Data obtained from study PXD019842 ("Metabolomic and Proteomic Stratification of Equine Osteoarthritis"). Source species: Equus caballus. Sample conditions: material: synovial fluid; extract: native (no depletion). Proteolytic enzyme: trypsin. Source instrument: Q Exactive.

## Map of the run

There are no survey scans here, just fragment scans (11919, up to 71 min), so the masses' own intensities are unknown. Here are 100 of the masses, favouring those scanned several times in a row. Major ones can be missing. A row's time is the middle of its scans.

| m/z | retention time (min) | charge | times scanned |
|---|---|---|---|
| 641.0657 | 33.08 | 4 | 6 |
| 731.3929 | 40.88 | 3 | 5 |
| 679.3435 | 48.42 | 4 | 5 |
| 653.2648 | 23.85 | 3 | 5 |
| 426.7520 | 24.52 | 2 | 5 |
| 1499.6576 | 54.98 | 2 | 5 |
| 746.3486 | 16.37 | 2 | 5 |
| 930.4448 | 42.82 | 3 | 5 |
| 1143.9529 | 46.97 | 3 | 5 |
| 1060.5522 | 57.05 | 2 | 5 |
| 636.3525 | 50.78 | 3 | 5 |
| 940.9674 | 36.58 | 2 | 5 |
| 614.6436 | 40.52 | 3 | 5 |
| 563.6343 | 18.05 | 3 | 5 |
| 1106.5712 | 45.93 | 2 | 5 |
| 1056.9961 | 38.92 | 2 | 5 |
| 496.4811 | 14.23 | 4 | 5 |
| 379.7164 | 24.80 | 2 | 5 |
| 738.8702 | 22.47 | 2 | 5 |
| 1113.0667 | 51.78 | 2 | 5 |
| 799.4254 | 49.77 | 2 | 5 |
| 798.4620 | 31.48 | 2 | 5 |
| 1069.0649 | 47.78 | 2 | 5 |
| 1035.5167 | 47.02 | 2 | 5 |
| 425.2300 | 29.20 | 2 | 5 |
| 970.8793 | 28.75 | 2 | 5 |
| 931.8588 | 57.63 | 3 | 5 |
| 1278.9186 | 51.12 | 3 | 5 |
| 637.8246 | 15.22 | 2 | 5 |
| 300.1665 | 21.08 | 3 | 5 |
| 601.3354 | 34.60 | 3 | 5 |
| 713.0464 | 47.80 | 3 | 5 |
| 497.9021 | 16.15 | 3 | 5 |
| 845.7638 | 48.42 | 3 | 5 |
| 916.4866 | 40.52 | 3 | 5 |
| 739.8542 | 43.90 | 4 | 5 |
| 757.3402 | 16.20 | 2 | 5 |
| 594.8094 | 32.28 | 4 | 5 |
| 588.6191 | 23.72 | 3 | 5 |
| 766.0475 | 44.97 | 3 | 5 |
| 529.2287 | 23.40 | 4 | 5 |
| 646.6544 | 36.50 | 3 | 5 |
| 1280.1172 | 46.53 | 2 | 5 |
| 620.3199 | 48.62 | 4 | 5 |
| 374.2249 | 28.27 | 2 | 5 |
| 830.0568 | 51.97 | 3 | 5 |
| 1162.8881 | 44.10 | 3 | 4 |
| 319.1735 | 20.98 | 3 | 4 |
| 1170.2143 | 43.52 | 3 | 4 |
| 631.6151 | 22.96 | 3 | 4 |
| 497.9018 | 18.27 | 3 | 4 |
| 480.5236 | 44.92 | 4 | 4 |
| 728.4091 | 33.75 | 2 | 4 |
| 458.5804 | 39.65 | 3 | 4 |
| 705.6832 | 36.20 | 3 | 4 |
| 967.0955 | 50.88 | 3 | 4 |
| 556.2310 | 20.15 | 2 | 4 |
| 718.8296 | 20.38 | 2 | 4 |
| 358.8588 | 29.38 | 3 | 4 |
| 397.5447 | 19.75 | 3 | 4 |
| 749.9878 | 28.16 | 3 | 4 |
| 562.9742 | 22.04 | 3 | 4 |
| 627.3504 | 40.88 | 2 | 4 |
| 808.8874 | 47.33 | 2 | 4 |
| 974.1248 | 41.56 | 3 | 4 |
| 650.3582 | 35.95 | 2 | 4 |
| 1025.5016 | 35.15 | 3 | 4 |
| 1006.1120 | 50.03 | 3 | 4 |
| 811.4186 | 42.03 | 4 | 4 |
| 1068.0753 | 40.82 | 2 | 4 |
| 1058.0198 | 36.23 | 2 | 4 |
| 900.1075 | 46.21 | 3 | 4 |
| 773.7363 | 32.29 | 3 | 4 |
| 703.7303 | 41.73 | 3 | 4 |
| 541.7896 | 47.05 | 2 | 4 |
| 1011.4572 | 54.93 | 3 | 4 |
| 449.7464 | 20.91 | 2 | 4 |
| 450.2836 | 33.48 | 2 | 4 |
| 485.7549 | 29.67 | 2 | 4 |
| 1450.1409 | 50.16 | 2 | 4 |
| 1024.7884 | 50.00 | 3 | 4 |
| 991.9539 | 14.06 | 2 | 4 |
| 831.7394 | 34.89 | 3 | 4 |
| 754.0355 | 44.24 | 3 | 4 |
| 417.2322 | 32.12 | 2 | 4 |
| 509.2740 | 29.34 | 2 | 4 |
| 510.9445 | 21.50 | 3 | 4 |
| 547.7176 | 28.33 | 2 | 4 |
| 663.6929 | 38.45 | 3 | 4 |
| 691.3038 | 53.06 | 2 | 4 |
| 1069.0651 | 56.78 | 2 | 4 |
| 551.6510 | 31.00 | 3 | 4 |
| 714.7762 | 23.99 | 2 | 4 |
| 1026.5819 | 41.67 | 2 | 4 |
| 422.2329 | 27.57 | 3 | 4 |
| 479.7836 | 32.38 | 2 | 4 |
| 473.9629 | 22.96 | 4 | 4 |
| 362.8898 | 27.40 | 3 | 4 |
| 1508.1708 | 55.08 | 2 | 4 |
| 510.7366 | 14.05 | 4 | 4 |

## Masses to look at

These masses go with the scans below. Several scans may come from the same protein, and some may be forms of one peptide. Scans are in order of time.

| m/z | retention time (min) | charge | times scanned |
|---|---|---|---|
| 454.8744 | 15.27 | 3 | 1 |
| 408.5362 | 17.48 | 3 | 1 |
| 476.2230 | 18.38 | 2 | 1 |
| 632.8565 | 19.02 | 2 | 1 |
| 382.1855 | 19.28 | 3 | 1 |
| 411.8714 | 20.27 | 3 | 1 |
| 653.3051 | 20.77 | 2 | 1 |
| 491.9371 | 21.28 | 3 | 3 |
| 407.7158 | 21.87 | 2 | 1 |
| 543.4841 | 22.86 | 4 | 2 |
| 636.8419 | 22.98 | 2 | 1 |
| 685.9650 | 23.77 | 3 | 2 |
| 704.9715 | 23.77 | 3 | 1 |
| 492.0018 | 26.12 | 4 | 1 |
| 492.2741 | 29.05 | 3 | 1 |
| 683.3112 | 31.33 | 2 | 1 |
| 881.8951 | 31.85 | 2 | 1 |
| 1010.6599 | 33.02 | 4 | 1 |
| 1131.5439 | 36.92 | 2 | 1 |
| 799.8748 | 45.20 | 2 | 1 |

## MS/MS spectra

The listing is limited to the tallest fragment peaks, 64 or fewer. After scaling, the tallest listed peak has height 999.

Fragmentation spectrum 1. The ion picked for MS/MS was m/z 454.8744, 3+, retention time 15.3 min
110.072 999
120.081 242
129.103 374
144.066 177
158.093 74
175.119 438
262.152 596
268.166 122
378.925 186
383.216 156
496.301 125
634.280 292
Peak annotations: y1 175.119, y2 262.152, y6 634.280, y1-NH3 158.093, Imm-H 110.072, Imm-F 120.081
First choice: KFGDSGHGAEDSR (0.90)
Protein: a variant or close relative of Serum amyloid A protein (SAA1, P19857)

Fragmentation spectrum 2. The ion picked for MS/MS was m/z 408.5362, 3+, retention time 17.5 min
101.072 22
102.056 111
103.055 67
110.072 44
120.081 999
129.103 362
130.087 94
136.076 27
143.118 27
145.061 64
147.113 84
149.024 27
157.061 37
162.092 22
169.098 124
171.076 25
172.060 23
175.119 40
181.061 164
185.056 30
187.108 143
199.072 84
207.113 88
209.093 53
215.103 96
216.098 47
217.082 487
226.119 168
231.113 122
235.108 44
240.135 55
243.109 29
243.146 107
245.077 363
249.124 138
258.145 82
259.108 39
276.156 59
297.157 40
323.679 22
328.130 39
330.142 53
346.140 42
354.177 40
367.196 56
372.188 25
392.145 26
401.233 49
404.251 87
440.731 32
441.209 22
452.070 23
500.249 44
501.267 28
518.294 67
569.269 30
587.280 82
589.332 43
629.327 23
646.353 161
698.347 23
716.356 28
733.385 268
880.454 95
Peak annotations: y1 147.113, y2 276.156, y3 404.251, y4 518.294, y5 589.332, y6 646.353, y6++ 323.679, y7 733.385, y7++ 367.196, y8 880.454, y8++ 440.731, b2 215.103, y1-H2O 129.103, y1-NH3 130.087, y2-H2O 258.145, y4-NH3 501.267, y6-NH3 629.327, y7-NH3 716.356, a2 187.108, int SG 145.061, int FS-CO 207.113, int SGA 216.098, int DE-CO 217.082, int FS 235.108, int GAN 243.109, int NK 243.146, int DE 245.077, int SGAN 330.142, int NKE-H2O 354.177, int NKE 372.188, int DEF 392.145, Imm-E 102.056, Imm-F 120.081
First choice: VDEFSGANKEK (0.99)
Protein: Thioredoxin (TXN, O97508)

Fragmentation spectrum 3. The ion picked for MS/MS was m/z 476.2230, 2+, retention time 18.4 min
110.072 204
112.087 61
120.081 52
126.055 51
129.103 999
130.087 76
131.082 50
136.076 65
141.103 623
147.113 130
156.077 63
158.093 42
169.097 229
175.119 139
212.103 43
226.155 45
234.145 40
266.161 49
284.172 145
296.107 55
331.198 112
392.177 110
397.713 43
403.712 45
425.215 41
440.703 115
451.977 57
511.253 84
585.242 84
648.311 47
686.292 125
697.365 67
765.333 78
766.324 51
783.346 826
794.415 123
Peak annotations: y1 175.119, y3 425.215, y4 585.242, y5 686.292, y6 783.346, y6++ 392.177, y7++ 440.703, b2 169.097, y1-NH3 158.093, y6-H2O 765.333, y6-NH3 766.324, a2 141.103, Imm-R-NH3 112.087, Imm-Y 136.076
First choice: APPTC[Carbamidomethyl]YSR (0.99)
Protein: Cytokine like 1 (CYTL1, F6WCB7)

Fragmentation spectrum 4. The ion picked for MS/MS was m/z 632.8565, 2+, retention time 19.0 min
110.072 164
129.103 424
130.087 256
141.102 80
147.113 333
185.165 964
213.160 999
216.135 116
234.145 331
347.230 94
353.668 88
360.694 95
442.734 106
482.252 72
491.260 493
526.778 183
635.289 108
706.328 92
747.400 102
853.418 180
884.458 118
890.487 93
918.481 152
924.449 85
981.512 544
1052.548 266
Peak annotations: y1 147.113, y2 234.145, y3 347.230, y6 747.400, y7 884.458, y7++ 442.734, y8 981.512, y8++ 491.260, y9 1052.548, y9++ 526.778, b2 213.160, b8 918.481, y1-H2O 129.103, y1-NH3 130.087, y2-H2O 216.135, y8-H2O++ 482.252, a2 185.165, a8 890.487, int PHRDE 635.289, Imm-H 110.072
First choice: VLAPHRDELSK (0.99)
Protein: Immunoglobulin heavy constant mu (IGHM, A0A5F5PLA4)

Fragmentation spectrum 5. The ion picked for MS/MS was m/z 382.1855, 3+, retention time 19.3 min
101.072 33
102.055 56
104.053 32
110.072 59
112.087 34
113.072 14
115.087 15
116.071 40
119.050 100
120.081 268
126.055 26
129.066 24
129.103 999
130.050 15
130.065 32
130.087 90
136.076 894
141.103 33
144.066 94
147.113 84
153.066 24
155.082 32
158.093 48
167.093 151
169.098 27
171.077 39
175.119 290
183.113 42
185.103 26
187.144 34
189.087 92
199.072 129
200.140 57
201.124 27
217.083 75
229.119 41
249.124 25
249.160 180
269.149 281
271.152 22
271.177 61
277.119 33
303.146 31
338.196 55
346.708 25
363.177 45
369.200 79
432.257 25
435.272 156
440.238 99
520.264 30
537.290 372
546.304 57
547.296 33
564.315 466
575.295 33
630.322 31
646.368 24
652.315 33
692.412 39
Peak annotations: y1 175.119, y2 369.200, y2++ 185.103, y3 440.238, y4 537.290, y4++ 269.149, y5 652.315, y1-NH3 158.093, y4-NH3 520.264, a2 249.160, int PAH[Carbamidomethyl] 363.177, Imm-H 110.072, Imm-R-NH3 112.087, Imm-Y 136.076
First choice: YIDTDPAH[Carbamidomethyl]R (0.90)
Protein: Gelsolin (GSN, Q28372)

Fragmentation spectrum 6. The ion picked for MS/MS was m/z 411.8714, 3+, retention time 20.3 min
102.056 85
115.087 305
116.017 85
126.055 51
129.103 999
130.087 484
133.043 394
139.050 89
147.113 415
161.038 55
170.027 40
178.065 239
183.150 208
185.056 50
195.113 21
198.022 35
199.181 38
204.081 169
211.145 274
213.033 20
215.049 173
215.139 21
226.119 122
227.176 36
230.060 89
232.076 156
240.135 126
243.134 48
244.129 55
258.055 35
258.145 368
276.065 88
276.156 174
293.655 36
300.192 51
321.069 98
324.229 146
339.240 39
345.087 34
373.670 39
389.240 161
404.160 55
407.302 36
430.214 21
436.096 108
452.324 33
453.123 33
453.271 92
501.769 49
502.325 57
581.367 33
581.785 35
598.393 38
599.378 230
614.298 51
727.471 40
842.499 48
Peak annotations: y1 147.113, y2 276.156, y3 389.240, y4 502.325, y5 599.378, y5++ 300.192, y6 727.471, y7 842.499, y8++ 501.769, y9++ 581.785, b2 232.076, y1-H2O 129.103, y1-NH3 130.087, y2-H2O 258.145, a2 204.081, int PLL 324.229, int KPL 339.240, int C[Carbamidomethyl]DK 404.160, int C[Carbamidomethyl]C[Carbamidomethyl]D 436.096, int KPLL 452.324, int PLLQ[Deamidated] 453.271, Imm-C(cam) 133.043
First choice: AC[Carbamidomethyl]C[Carbamidomethyl]DKPLLQ[Deamidated]K (0.99)
Protein: Albumin (ALB, P35747)

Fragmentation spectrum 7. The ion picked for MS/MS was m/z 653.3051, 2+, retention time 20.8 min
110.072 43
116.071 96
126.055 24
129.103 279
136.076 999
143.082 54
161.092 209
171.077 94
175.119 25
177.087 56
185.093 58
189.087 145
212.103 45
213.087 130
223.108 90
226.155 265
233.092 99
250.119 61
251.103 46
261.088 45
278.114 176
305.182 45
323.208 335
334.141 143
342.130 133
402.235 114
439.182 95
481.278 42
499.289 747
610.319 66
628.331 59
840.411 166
Peak annotations: y2 177.087, y3 305.182, y4 402.235, y5 499.289, y6 628.331, y8 840.411, b2 189.087, y5-H2O 481.278, y6-H2O 610.319, b2-H2O 171.077, b3-H2O 334.141, a2 161.092, int PD-CO 185.093, int NP 212.103, int PD 213.087, int SY-CO 223.108, int PK 226.155, int SY-H2O 233.092, int YN-CO 250.119, int SY 251.103, int YN 278.114, int PPK 323.208, int PDE 342.130, int PDEP 439.182, Imm-Y 136.076
First choice: TSYNPDEPPKTG (0.99)
Protein: Fibrinogen gamma chain (FGG, F6W2Y1)

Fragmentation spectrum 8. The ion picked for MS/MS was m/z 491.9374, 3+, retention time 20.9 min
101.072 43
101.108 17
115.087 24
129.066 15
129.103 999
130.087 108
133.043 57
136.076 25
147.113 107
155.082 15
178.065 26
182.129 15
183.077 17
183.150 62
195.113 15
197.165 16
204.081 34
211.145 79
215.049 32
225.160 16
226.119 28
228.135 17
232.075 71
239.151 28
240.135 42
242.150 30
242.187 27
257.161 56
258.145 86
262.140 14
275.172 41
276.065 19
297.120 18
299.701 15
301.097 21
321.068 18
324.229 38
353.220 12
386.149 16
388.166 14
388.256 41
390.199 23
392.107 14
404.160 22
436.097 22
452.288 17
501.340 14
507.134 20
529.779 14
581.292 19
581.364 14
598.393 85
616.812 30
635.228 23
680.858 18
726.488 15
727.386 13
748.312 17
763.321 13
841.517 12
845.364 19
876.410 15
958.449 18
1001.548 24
Peak annotations: y1 147.113, y2 275.172, y3 388.256, y4 501.340, y5 598.393, y5++ 299.701, y6 726.488, y7 841.517, y8 1001.548, y9++ 581.292, y10++ 616.812, y11++ 680.858, b2 242.187, b6 748.312, b7 876.410, y1-H2O 129.103, y1-NH3 130.087, y2-H2O 257.161, y2-NH3 258.145, y5-NH3 581.364, b2-NH3 225.160, int PLL 324.229, int AC[Carbamidomethyl]C[Carbamidomethyl] 392.107, int C[Carbamidomethyl]DK 404.160, int C[Carbamidomethyl]C[Carbamidomethyl]D 436.097, int PLLQ 452.288, int AC[Carbamidomethyl]C[Carbamidomethyl]D 507.134, Imm-Q 101.072, Imm-K 101.108, Imm-C(cam) 133.043
First choice: LKAC[Carbamidomethyl]C[Carbamidomethyl]DKPLLQK (0.99)
Protein: Albumin (ALB, P35747)

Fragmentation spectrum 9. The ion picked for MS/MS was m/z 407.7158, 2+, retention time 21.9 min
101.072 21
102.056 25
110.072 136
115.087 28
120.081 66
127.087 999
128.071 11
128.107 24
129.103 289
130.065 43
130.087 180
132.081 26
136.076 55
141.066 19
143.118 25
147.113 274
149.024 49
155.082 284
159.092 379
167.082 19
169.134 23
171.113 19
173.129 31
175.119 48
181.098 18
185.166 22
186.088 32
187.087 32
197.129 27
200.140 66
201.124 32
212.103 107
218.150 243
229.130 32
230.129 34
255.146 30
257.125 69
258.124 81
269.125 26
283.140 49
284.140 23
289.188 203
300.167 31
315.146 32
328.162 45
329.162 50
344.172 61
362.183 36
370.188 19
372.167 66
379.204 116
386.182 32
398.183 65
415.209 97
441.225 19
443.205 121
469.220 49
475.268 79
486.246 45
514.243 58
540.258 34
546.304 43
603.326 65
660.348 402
Peak annotations: y1 147.113, y2 218.150, y3 289.188, y4 475.268, y5 546.304, y6 603.326, y7 660.348, y8++ 379.204, b2 155.082, b3 212.103, b4 269.125, y1-H2O 129.103, y1-NH3 130.087, y2-H2O 200.140, y2-NH3 201.124, a2 127.087, int GGA 186.088, int AW-CO 230.129, int AW 258.124, int PGGA 283.140, int GAW 315.146, int AWA 329.162, int GGAW 372.167, int GAWA 386.182, int PGGAW 469.220, int PGGAWA 540.258, Imm-W 159.092
First choice: GPGGAWAAK (0.99)
Protein: Serum amyloid A protein (SAA1, P19857)

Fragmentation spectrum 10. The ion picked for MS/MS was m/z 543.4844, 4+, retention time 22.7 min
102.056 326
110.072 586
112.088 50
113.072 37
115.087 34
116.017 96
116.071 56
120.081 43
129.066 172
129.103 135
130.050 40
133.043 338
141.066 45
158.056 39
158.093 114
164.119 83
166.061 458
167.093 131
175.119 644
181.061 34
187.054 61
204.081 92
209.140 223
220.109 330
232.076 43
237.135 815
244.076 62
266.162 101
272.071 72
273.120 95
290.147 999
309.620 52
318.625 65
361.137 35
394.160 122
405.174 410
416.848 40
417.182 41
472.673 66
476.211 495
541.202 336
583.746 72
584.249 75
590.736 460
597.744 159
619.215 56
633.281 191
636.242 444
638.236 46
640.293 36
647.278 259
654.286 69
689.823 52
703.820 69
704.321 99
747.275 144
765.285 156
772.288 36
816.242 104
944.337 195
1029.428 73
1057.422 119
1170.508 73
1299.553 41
Peak annotations: y1 175.119, y2 290.147, y3 405.174, y4 476.211, y5 636.242, y5++ 318.625, y6 765.285, b2 237.135, b9++ 590.736, b9+++ 394.160, b10++ 647.278, b11++ 703.820, y1-NH3 158.093, y2-NH3 273.120, y5-NH3 619.215, y5-H2O++ 309.620, y6-H2O 747.275, a2 209.140, int C[Carbamidomethyl]A-CO 204.081, int C[Carbamidomethyl]A 232.076, int HK 266.162, Imm-E 102.056, Imm-H 110.072, Imm-R-NH3 112.088, Imm-C(cam) 133.043, b11++ M+1 704.321
First choice: VHKEC[Carbamidomethyl]C[Carbamidomethyl]H[Carbamidomethyl]GDLLEC[Carbamidomethyl]ADDR (0.45); VHK[Carbamidomethyl]EC[Carbamidomethyl]C[Carbamidomethyl]HGDLLEC[Carbamidomethyl]ADDR (0.15); VHKE[Carbamidomethyl]C[Carbamidomethyl]C[Carbamidomethyl]HGDLLEC[Carbamidomethyl]ADDR (0.10); VHKEC[Carbamidomethyl]C[Carbamidomethyl]HGD[Carbamidomethyl]LLEC[Carbamidomethyl]ADDR (0.05)
Localization is not certain.
Protein: Albumin (ALB, P35747), if the peptide is right

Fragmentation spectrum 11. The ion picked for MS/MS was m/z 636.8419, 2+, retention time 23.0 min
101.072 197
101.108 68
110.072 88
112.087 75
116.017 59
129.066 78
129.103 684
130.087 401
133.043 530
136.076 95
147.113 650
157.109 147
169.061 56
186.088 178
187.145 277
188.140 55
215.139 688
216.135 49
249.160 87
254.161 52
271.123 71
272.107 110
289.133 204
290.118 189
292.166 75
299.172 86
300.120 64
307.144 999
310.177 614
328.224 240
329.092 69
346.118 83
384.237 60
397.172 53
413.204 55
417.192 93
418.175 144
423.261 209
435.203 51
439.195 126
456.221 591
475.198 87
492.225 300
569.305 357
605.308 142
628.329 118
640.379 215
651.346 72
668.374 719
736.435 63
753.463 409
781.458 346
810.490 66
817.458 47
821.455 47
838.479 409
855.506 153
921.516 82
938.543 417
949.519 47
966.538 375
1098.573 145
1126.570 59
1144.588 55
Peak annotations: y1 147.113, y2 307.144, y3 435.203, y4 492.225, y5 605.308, y7 817.458, b2 254.161, b4 456.221, b5 569.305, b6 668.374, b7 781.458, b8 838.479, b9 966.538, b10 1126.570, y1-H2O 129.103, y1-NH3 130.087, y2-H2O 289.133, y2-NH3 290.118, y3-H2O 417.192, y3-NH3 418.175, y4-NH3 475.198, y10-H2O 1098.573, b4-NH3 439.195, b6-NH3 651.346, b8-NH3 821.455, b9-NH3 949.519, a6 640.379, a7 753.463, a8 810.490, a9 938.543, p-NH3++ 628.329, int GQ 186.088, int IGQ 299.172, int PSD 300.120, int GQC[Carbamidomethyl] 346.118, int PSDI 413.204, Imm-Q 101.072, Imm-K 101.108, Imm-R-NH3 112.087, Imm-C(cam) 133.043
First choice: RPSDIVIGQC[Carbamidomethyl]K (0.99)
Protein: Histidine-rich glycoprotein (hrg, A0A915VF08)

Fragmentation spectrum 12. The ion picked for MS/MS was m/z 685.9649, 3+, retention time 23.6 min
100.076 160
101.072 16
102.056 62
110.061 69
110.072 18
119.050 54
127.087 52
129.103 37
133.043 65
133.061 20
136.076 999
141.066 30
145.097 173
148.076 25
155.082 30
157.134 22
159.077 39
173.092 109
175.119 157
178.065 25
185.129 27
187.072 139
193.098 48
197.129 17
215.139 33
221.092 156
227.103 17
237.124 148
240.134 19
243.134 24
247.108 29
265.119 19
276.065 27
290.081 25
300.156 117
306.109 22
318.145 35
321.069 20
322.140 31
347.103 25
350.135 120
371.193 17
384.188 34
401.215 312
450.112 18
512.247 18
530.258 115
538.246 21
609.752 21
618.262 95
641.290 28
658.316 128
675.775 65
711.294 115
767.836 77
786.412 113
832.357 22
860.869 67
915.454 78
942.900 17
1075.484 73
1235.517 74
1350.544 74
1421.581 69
Peak annotations: y1 175.119, y3 401.215, y4 530.258, y5 658.316, y6 786.412, y7 915.454, y8 1075.484, y8++ 538.246, y9 1235.517, y9++ 618.262, y10 1350.544, y10++ 675.775, y11 1421.581, y11++ 711.294, y12++ 767.836, y13++ 832.357, y14++ 860.869, b2 173.092, y3-NH3 384.188, y4-H2O 512.247, y5-NH3 641.290, y9-NH3++ 609.752, b2-H2O 155.082, b3-H2O 318.145, a2 145.097, int LA-CO 157.134, int GE-CO 159.077, int LA 185.129, int GE 187.072, int YG-CO 193.098, int EL-CO 215.139, int YG 221.092, int EP 227.103, int TY-CO 237.124, int EL 243.134, int TY-H2O 247.108, int TY 265.119, int DC[Carbamidomethyl] 276.065, int C[Carbamidomethyl]E 290.081, int GEL 300.156, int C[Carbamidomethyl]C[Carbamidomethyl] 321.069, int TYG 322.140, int ADC[Carbamidomethyl] 347.103, int YGE 350.135, int GELA 371.193, int C[Carbamidomethyl]C[Carbamidomethyl]E 450.112, Imm-Q 101.072, Imm-E 102.056, Imm-C(cam) 133.043, Imm-Y 136.076
First choice: ATYGELADC[Carbamidomethyl]C[Carbamidomethyl]EKQEPER (0.99)
Protein: Albumin (ALB, P35747)

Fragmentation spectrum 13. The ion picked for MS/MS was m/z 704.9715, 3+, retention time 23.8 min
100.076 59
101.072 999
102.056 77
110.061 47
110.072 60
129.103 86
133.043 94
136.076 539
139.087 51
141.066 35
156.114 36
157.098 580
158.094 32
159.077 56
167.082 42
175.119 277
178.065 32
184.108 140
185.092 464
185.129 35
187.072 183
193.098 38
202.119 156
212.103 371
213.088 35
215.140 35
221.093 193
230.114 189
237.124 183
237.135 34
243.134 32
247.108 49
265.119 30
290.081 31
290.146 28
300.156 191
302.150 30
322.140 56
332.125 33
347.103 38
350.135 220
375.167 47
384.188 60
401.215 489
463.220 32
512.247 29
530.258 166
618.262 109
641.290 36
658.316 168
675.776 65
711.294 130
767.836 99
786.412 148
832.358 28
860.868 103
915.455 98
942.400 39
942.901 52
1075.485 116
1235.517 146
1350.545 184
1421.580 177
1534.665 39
Relative to scan 12, this peptide measures about 57.02 Da heavier. Shared peaks include that scan's y9++, y10, y10++, y11, y11++, y12++, y13++ and y14++. Shifted by that mass: that scan's b2 to 230.114.
Peak annotations: y1 175.119, y3 401.215, y4 530.258, y5 658.316, y6 786.412, y7 915.455, y8 1075.485, y9 1235.517, y9++ 618.262, y10 1350.545, y10++ 675.776, y11 1421.580, y11++ 711.294, y12 1534.665, y12++ 767.836, y13++ 832.358, y14++ 860.868, y15++ 942.400, b2 230.114, y1-NH3 158.094, y3-NH3 384.188, y4-H2O 512.247, y5-NH3 641.290, b2-H2O 212.103, b3-H2O 375.167, a1 101.072, a2 202.119, int GE-CO 159.077, int LA 185.129, int GE 187.072, int YG-CO 193.098, int EL-CO 215.140, int YG 221.093, int TY-CO 237.124, int EL 243.134, int TY-H2O 247.108, int TY 265.119, int C[Carbamidomethyl]E 290.081, int GEL 300.156, int TYG 322.140, int YGE-H2O 332.125, int ADC[Carbamidomethyl] 347.103, int YGE 350.135, int YGEL 463.220, Imm-E 102.056, Imm-C(cam) 133.043, Imm-Y 136.076, y15++ M+1 942.901
First choice: [Carbamidomethyl]-ATYGELADC[Carbamidomethyl]C[Carbamidomethyl]EKQEPER (0.70)
Protein: Albumin (ALB, P35747), if the peptide is right

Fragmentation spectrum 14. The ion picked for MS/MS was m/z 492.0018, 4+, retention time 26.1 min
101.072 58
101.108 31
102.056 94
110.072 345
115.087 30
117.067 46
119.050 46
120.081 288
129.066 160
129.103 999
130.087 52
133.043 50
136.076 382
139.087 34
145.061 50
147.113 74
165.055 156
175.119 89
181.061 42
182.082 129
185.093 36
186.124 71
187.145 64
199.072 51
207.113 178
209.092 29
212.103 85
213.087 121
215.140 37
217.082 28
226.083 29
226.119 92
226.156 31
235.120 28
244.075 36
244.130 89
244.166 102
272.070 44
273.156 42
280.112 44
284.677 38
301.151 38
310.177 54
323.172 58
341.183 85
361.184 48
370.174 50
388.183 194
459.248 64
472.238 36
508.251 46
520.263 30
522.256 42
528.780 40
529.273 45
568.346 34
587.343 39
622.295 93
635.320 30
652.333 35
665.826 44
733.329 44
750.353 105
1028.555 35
Peak annotations: y1 182.082, y2 310.177, y4 522.256, b2 145.061, b3 273.156, b4 388.183, b9++ 520.263, b12++ 665.826, b4-H2O 370.174, a2 117.067, int GKD 301.151, int KDP 341.183, int PNHFR 652.333, Imm-K 101.108, Imm-H 110.072, Imm-F 120.081, Imm-Y 136.076
First choice: SGKDPNHFRPHGLPDKY (0.99)
Protein: Serum amyloid A protein (SAA1, P19857)

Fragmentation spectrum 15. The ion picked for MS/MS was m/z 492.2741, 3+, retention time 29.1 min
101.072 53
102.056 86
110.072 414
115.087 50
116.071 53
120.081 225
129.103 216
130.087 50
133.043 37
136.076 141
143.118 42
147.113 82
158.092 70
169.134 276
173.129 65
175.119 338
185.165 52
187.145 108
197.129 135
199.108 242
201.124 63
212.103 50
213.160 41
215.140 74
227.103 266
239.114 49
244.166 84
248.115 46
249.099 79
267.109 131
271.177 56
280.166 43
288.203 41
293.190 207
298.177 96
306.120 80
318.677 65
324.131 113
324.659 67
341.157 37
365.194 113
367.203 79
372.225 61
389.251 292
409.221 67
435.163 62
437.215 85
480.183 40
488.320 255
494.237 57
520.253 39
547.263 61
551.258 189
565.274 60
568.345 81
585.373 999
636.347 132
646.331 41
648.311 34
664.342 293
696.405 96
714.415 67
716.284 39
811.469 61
Peak annotations: y1 175.119, y2 288.203, y3 389.251, y4 488.320, y5 585.373, y5++ 293.190, y6 714.415, y7 811.469, b3 365.194, b4 494.237, b5 551.258, b6 664.342, y1-NH3 158.092, y2-NH3 271.177, y3-NH3 372.225, y5-NH3 568.345, y6-H2O 696.405, b6-H2O 646.331, a6 636.347, int PV-CO 169.134, int VT-CO 173.129, int TL-CO 187.145, int PV 197.129, int PE-CO 199.108, int VT 201.124, int TL 215.140, int PE 227.103, int HE-CO 239.114, int HE-H2O 249.099, int HE 267.109, int PVT-H2O 280.166, int PVT 298.177, int HEG-H2O 306.120, int HEG 324.131, int HEGL 437.215, Imm-Q 101.072, Imm-E 102.056, Imm-H 110.072
First choice: VQHEGLPEPVTLR (0.99)
Protein: Ig-like domain-containing protein (A0A3Q2HJE2)

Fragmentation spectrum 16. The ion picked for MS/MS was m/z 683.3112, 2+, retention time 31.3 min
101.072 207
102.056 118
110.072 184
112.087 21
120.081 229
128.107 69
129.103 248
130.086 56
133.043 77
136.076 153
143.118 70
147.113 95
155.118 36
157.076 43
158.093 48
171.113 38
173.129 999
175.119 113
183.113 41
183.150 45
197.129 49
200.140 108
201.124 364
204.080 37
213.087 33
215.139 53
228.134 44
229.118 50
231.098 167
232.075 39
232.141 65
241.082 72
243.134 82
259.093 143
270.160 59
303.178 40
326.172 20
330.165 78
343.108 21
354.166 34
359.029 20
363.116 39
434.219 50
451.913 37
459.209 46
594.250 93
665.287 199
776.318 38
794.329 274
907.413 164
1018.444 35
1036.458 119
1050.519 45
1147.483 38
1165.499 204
Peak annotations: y1 175.119, y2 232.141, y3 303.178, y4 434.219, y5 594.250, y6 665.287, y7 794.329, y8 907.413, y9 1036.458, y10 1165.499, b2 201.124, b3 330.165, b4 459.209, y1-NH3 158.093, y7-H2O 776.318, y9-H2O 1018.444, y10-H2O 1147.483, b2-H2O 183.113, a2 173.129, int AC[Carbamidomethyl]-CO 204.080, int EI-CO 215.139, int VE 229.118, int EE-CO 231.098, int AC[Carbamidomethyl] 232.075, int EE-H2O 241.082, int EI 243.134, int EE 259.093, int AC[Carbamidomethyl]M 363.116, Imm-E 102.056, Imm-R-NH3 112.087, Imm-C(cam) 133.043
First choice: TVEEIEAC[Carbamidomethyl]MAGR (0.99)
Protein: Xaa-Pro dipeptidase (PEPD, A0A9L0TT35)

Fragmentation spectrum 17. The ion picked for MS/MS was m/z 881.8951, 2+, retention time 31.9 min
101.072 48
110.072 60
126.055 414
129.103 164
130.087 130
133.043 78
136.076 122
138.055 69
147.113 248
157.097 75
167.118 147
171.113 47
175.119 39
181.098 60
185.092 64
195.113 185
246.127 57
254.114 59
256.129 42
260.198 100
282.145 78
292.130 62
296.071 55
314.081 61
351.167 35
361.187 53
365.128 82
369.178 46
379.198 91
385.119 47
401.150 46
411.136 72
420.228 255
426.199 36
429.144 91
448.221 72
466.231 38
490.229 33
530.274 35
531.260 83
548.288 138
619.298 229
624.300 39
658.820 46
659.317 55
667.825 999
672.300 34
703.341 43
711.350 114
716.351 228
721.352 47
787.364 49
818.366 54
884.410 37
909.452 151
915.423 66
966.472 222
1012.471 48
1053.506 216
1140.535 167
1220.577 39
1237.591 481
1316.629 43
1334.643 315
Peak annotations: nothing assigned
First choice: none found

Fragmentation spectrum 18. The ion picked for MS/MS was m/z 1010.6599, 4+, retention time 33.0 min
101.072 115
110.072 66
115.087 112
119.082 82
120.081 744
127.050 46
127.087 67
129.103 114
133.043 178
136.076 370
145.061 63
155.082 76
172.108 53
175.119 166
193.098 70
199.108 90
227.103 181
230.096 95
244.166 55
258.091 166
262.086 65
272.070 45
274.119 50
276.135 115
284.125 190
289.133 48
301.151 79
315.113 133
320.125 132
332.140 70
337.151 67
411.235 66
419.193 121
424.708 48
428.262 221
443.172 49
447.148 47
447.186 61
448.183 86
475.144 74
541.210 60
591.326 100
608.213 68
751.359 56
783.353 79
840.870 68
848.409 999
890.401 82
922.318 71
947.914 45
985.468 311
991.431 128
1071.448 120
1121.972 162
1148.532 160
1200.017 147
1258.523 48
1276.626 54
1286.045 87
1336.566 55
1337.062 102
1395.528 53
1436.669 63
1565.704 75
Peak annotations: y1 175.119, y4 428.262, y5 591.326, y6 751.359, y7 848.409, y7++ 424.708, y8 985.468, y9 1148.532, y10 1276.626, y11 1436.669, y12 1565.704, y12++ 783.353, y13++ 840.870, y14++ 890.401, y15++ 947.914, y16++ 991.431, y17++ 1071.448, y18++ 1121.972, y20++ 1200.017, y22++ 1286.045, y23++ 1336.566, b3 320.125, b4 448.183, b5 608.213, b8 922.318, y4-NH3 411.235, a2 145.061, int GP-CO 127.087, int GP 155.082, int PE-CO 199.108, int PE 227.103, int PC[Carbamidomethyl]-CO 230.096, int PC[Carbamidomethyl] 258.091, int TC[Carbamidomethyl] 262.086, int FQ 276.135, int PEG 284.125, int C[Carbamidomethyl]K 289.133, int C[Carbamidomethyl]GP 315.113, int QC[Carbamidomethyl]GP 443.172, int PEGY 447.186, int C[Carbamidomethyl]GPC[Carbamidomethyl] 475.144, int PC[Carbamidomethyl]PEG 541.210, Imm-Q 101.072, Imm-H 110.072, Imm-F 120.081, Imm-C(cam) 133.043, Imm-Y 136.076, y23++ M+1 1337.062
First choice: DGFQC[Carbamidomethyl]GPC[Carbamidomethyl]PEGYTGN[Deamidated]GVTC[Carbamidomethyl]SDVDEC[Carbamidomethyl]KYHPC[Carbamidomethyl]YPGVR (0.95)
Protein: Thrombospondin-4 (THBS4, F7E0P3)

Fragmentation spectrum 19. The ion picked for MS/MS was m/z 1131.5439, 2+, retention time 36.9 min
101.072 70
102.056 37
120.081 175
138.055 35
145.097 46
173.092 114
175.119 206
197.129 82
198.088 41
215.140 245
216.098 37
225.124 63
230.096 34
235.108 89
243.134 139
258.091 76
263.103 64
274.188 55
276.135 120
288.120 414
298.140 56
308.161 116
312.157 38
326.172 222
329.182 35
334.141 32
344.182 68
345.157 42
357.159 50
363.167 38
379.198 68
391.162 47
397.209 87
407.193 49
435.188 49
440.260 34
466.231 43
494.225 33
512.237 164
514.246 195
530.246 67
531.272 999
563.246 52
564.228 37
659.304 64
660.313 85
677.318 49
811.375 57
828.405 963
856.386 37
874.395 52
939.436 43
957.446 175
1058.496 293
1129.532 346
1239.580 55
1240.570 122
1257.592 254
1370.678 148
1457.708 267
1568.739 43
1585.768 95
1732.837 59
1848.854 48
Peak annotations: y1 175.119, y2 274.188, y4 531.272, y5 660.313, y7 828.405, y8 957.446, y9 1058.496, y10 1129.532, y11 1257.592, y12 1370.678, y13 1457.708, y14 1585.768, y15 1732.837, b2 243.134, b3 344.182, b5 530.246, b6 677.318, y4-NH3 514.246, y7-NH3 811.375, y8-H2O 939.436, y11-H2O 1239.580, y11-NH3 1240.570, y14-NH3 1568.739, b2-H2O 225.124, b3-H2O 326.172, b4-H2O 397.209, b5-H2O 512.237, b6-H2O 659.304, b8-H2O 874.395, a1 102.056, a2 215.140, int TA-CO 145.097, int TA 173.092, int QS-H2O 198.088, int QS 216.098, int PC[Carbamidomethyl]-CO 230.096, int DF-CO 235.108, int PC[Carbamidomethyl] 258.091, int DF 263.103, int FQ 276.135, int TAD 288.120, int EPA 298.140, int QSL 329.182, int ADF 334.141, int FQS-H2O 345.157, int PC[Carbamidomethyl]V 357.159, int FQS 363.167, int DFQ 391.162, int TADF 435.188, Imm-Q 101.072, Imm-F 120.081
First choice: EITADFQSLQATEPAEPC[Carbamidomethyl]VR (0.99)
Protein: Cytokine like 1 (CYTL1, F6WCB7)

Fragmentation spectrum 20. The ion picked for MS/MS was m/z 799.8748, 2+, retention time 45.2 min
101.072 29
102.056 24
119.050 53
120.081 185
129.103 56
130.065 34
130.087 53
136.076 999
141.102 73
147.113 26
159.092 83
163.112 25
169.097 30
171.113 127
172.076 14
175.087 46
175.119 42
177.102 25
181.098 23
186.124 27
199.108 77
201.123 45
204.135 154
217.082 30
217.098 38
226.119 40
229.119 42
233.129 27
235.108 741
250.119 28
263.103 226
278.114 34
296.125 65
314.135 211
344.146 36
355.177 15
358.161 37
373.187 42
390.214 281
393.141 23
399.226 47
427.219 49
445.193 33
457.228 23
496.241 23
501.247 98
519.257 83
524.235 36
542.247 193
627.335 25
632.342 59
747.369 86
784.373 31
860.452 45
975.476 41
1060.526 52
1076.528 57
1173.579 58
Peak annotations: y1 204.135, y2 390.214, y3 519.257, y4 632.342, y5 747.369, y6 860.452, y7 975.476, y8 1076.528, y9 1173.579, b2 263.103, y1-H2O 186.124, y2-NH3 373.187, y3-H2O 501.247, a2 235.108, int PT-CO 171.113, int PT-H2O 181.098, int PT 199.108, int DI-CO 201.123, int TD 217.082, int DI 229.119, int PTD-H2O 296.125, int PTD 314.135, int DID 344.146, int DIE 358.161, int PTDI 427.219, int TDID 445.193, int DIDI 457.228, int PTDID 542.247, Imm-E 102.056, Imm-F 120.081, Imm-Y 136.076, Imm-W 159.092
First choice: DFYPTDIDIEWK[Carbamidomethyl] (0.55)
Protein: Immunoglobulin heavy constant mu (IGHM, A0A5F5PLA4), if the peptide is right

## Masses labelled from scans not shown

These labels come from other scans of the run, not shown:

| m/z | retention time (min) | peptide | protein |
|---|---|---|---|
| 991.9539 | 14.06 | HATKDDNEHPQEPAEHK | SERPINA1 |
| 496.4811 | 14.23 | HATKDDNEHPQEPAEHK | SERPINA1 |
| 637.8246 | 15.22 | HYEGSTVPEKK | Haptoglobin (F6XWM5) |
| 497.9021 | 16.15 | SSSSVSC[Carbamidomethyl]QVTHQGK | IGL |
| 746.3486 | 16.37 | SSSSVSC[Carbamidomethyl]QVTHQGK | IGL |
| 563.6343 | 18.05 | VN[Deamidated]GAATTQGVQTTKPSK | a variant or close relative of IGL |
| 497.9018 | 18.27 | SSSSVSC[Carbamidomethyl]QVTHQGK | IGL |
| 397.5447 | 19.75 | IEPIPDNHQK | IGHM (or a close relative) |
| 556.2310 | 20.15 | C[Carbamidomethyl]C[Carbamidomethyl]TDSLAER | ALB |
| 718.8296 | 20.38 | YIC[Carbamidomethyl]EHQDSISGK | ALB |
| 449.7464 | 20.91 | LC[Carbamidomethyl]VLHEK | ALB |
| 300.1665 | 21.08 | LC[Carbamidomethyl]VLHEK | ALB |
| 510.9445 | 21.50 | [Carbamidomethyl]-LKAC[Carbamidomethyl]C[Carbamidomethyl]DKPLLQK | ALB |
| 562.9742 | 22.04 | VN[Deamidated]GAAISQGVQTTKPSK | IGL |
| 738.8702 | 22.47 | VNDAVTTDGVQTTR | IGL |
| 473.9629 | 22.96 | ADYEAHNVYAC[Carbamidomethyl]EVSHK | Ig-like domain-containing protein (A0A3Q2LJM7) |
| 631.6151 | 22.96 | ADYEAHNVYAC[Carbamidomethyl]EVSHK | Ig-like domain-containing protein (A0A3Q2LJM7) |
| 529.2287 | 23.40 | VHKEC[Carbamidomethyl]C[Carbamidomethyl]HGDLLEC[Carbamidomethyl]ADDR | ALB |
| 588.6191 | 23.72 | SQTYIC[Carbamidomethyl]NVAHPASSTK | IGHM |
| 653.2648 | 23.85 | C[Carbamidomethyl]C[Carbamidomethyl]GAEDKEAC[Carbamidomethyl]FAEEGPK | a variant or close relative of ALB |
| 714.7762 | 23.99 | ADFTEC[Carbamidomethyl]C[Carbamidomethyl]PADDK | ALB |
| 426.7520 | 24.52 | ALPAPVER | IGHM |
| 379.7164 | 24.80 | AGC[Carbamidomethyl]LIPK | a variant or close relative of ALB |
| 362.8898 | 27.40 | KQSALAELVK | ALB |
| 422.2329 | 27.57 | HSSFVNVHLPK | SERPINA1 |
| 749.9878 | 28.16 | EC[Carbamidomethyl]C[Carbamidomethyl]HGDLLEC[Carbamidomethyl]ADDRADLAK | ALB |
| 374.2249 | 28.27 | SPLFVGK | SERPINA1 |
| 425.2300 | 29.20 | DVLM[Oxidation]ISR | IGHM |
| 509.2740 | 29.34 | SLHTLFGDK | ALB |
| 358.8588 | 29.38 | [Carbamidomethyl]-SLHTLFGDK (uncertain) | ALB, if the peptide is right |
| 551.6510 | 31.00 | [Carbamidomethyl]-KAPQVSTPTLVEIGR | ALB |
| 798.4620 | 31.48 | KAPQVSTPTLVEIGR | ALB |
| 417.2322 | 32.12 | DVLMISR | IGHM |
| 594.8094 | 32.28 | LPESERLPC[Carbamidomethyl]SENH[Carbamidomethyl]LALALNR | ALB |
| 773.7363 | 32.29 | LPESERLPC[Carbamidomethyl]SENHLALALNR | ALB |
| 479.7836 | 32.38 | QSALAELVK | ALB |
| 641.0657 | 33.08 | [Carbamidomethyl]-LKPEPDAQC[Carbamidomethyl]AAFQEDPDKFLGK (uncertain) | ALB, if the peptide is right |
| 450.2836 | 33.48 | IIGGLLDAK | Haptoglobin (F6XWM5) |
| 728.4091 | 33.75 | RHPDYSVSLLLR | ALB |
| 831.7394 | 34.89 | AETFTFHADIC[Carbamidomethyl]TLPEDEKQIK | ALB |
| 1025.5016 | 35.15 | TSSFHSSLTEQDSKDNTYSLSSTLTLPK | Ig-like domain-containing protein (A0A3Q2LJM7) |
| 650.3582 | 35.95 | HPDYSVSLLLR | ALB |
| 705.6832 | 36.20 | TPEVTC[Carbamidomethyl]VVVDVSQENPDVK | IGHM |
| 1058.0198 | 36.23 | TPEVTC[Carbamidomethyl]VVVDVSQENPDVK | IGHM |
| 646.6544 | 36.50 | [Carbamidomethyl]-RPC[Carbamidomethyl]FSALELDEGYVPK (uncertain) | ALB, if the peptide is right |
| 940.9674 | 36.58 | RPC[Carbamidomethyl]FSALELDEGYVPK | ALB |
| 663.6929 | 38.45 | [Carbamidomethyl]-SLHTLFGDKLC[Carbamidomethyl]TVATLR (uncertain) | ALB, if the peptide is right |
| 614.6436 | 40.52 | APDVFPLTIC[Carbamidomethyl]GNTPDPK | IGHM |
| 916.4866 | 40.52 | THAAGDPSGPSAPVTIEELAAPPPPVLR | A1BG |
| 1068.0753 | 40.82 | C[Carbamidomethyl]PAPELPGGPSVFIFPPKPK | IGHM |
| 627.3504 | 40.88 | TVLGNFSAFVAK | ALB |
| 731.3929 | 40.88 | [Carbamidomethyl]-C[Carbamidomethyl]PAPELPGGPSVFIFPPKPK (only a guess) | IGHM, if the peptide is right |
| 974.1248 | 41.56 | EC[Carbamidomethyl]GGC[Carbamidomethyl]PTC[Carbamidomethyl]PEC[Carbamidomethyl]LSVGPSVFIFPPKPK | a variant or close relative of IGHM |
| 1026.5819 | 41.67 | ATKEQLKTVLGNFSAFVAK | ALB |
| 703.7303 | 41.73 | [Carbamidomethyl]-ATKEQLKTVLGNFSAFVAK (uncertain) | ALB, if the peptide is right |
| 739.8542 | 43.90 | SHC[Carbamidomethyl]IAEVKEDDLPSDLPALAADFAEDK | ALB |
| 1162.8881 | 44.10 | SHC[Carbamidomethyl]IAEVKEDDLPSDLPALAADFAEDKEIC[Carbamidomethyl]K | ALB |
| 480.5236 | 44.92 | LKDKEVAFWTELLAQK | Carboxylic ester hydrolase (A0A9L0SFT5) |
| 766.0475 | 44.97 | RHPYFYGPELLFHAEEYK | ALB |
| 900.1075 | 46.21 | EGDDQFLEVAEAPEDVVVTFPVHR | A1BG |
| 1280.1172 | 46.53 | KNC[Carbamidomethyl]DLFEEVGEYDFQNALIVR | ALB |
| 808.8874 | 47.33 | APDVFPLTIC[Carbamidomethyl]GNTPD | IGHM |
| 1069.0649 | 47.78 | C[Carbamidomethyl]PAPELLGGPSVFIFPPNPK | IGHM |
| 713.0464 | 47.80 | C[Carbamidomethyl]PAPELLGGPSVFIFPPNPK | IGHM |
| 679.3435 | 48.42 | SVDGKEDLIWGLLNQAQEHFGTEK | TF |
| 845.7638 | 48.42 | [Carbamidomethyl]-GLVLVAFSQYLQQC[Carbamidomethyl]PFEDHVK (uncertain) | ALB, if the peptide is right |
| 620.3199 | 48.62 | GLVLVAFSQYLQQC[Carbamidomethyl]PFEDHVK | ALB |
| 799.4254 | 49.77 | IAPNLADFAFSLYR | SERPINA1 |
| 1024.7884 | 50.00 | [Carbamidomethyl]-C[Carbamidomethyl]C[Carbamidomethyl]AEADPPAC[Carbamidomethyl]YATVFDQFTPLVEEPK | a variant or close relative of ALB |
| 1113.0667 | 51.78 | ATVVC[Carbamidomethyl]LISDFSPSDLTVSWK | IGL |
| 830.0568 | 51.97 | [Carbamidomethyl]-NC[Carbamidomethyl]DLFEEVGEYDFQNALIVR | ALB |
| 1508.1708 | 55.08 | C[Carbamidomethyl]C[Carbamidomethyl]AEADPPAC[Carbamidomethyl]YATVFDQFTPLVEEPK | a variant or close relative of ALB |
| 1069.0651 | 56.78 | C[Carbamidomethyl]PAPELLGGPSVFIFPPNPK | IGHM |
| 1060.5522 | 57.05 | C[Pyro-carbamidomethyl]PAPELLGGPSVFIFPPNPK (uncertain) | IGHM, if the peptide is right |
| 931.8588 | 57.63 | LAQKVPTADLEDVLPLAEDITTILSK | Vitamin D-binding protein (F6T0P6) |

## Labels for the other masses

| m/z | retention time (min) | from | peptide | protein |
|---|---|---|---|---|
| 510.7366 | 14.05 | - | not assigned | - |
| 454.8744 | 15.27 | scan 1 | KFGDSGHGAEDSR | a variant or close relative of SAA1 |
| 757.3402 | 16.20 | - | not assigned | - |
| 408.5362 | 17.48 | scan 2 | VDEFSGANKEK | TXN |
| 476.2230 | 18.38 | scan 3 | APPTC[Carbamidomethyl]YSR | CYTL1 |
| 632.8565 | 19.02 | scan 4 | VLAPHRDELSK | IGHM |
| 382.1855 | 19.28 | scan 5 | YIDTDPAH[Carbamidomethyl]R | GSN |
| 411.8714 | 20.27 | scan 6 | AC[Carbamidomethyl]C[Carbamidomethyl]DKPLLQ[Deamidated]K | ALB |
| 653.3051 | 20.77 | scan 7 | TSYNPDEPPKTG | FGG |
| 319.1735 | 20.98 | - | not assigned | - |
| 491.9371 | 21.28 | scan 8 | LKAC[Carbamidomethyl]C[Carbamidomethyl]DKPLLQK | ALB |
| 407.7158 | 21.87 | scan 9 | GPGGAWAAK | SAA1 |
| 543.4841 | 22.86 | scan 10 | VHKEC[Carbamidomethyl]C[Carbamidomethyl]H[Carbamidomethyl]GDLLEC[Carbamidomethyl]ADDR (only a guess) | ALB, if the peptide is right |
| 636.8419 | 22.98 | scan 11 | RPSDIVIGQC[Carbamidomethyl]K | hrg |
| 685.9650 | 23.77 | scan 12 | ATYGELADC[Carbamidomethyl]C[Carbamidomethyl]EKQEPER | ALB |
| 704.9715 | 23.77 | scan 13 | [Carbamidomethyl]-ATYGELADC[Carbamidomethyl]C[Carbamidomethyl]EKQEPER (uncertain) | ALB, if the peptide is right |
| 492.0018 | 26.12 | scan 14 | SGKDPNHFRPHGLPDKY | SAA1 |
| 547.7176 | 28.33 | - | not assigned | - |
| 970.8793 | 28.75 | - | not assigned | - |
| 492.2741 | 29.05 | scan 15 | VQHEGLPEPVTLR | Ig-like domain-containing protein (A0A3Q2HJE2) |
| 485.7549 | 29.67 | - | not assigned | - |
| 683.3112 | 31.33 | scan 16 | TVEEIEAC[Carbamidomethyl]MAGR | PEPD |
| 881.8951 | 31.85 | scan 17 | not assigned | - |
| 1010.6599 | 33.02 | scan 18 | DGFQC[Carbamidomethyl]GPC[Carbamidomethyl]PEGYTGN[Deamidated]GVTC[Carbamidomethyl]SDVDEC[Carbamidomethyl]KYHPC[Carbamidomethyl]YPGVR | THBS4 |
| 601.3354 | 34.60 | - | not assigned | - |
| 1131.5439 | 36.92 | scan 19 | EITADFQSLQATEPAEPC[Carbamidomethyl]VR | CYTL1 |
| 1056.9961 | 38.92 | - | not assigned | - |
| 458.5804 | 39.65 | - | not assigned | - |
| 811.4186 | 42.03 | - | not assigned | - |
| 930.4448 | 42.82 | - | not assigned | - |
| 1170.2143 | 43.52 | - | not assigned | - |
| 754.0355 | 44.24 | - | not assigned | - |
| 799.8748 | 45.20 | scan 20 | DFYPTDIDIEWK[Carbamidomethyl] (uncertain) | IGHM, if the peptide is right |
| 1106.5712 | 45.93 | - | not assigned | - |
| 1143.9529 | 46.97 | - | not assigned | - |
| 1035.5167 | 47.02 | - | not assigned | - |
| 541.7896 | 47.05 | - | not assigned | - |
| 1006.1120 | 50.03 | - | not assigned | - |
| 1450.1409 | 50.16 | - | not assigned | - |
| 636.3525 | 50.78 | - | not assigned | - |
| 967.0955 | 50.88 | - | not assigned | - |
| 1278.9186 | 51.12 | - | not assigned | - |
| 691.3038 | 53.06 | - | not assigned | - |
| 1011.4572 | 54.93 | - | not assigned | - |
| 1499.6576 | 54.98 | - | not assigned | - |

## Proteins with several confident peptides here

- Scans 1, 9 and 14: 3 peptides of Serum amyloid A protein (SAA1, P19857) or of its close relatives.
- Scans 3 and 19: 2 peptides of Cytokine like 1 (CYTL1, F6WCB7). These scans cover residues 49-56 and 63-82 of its 162 residues.
- Scans 6, 8 and 12: 3 peptides of Albumin (ALB, P35747). These scans cover residues 106-122 and 298-309 of its 607 residues. Scans 10 and 13 may belong here too.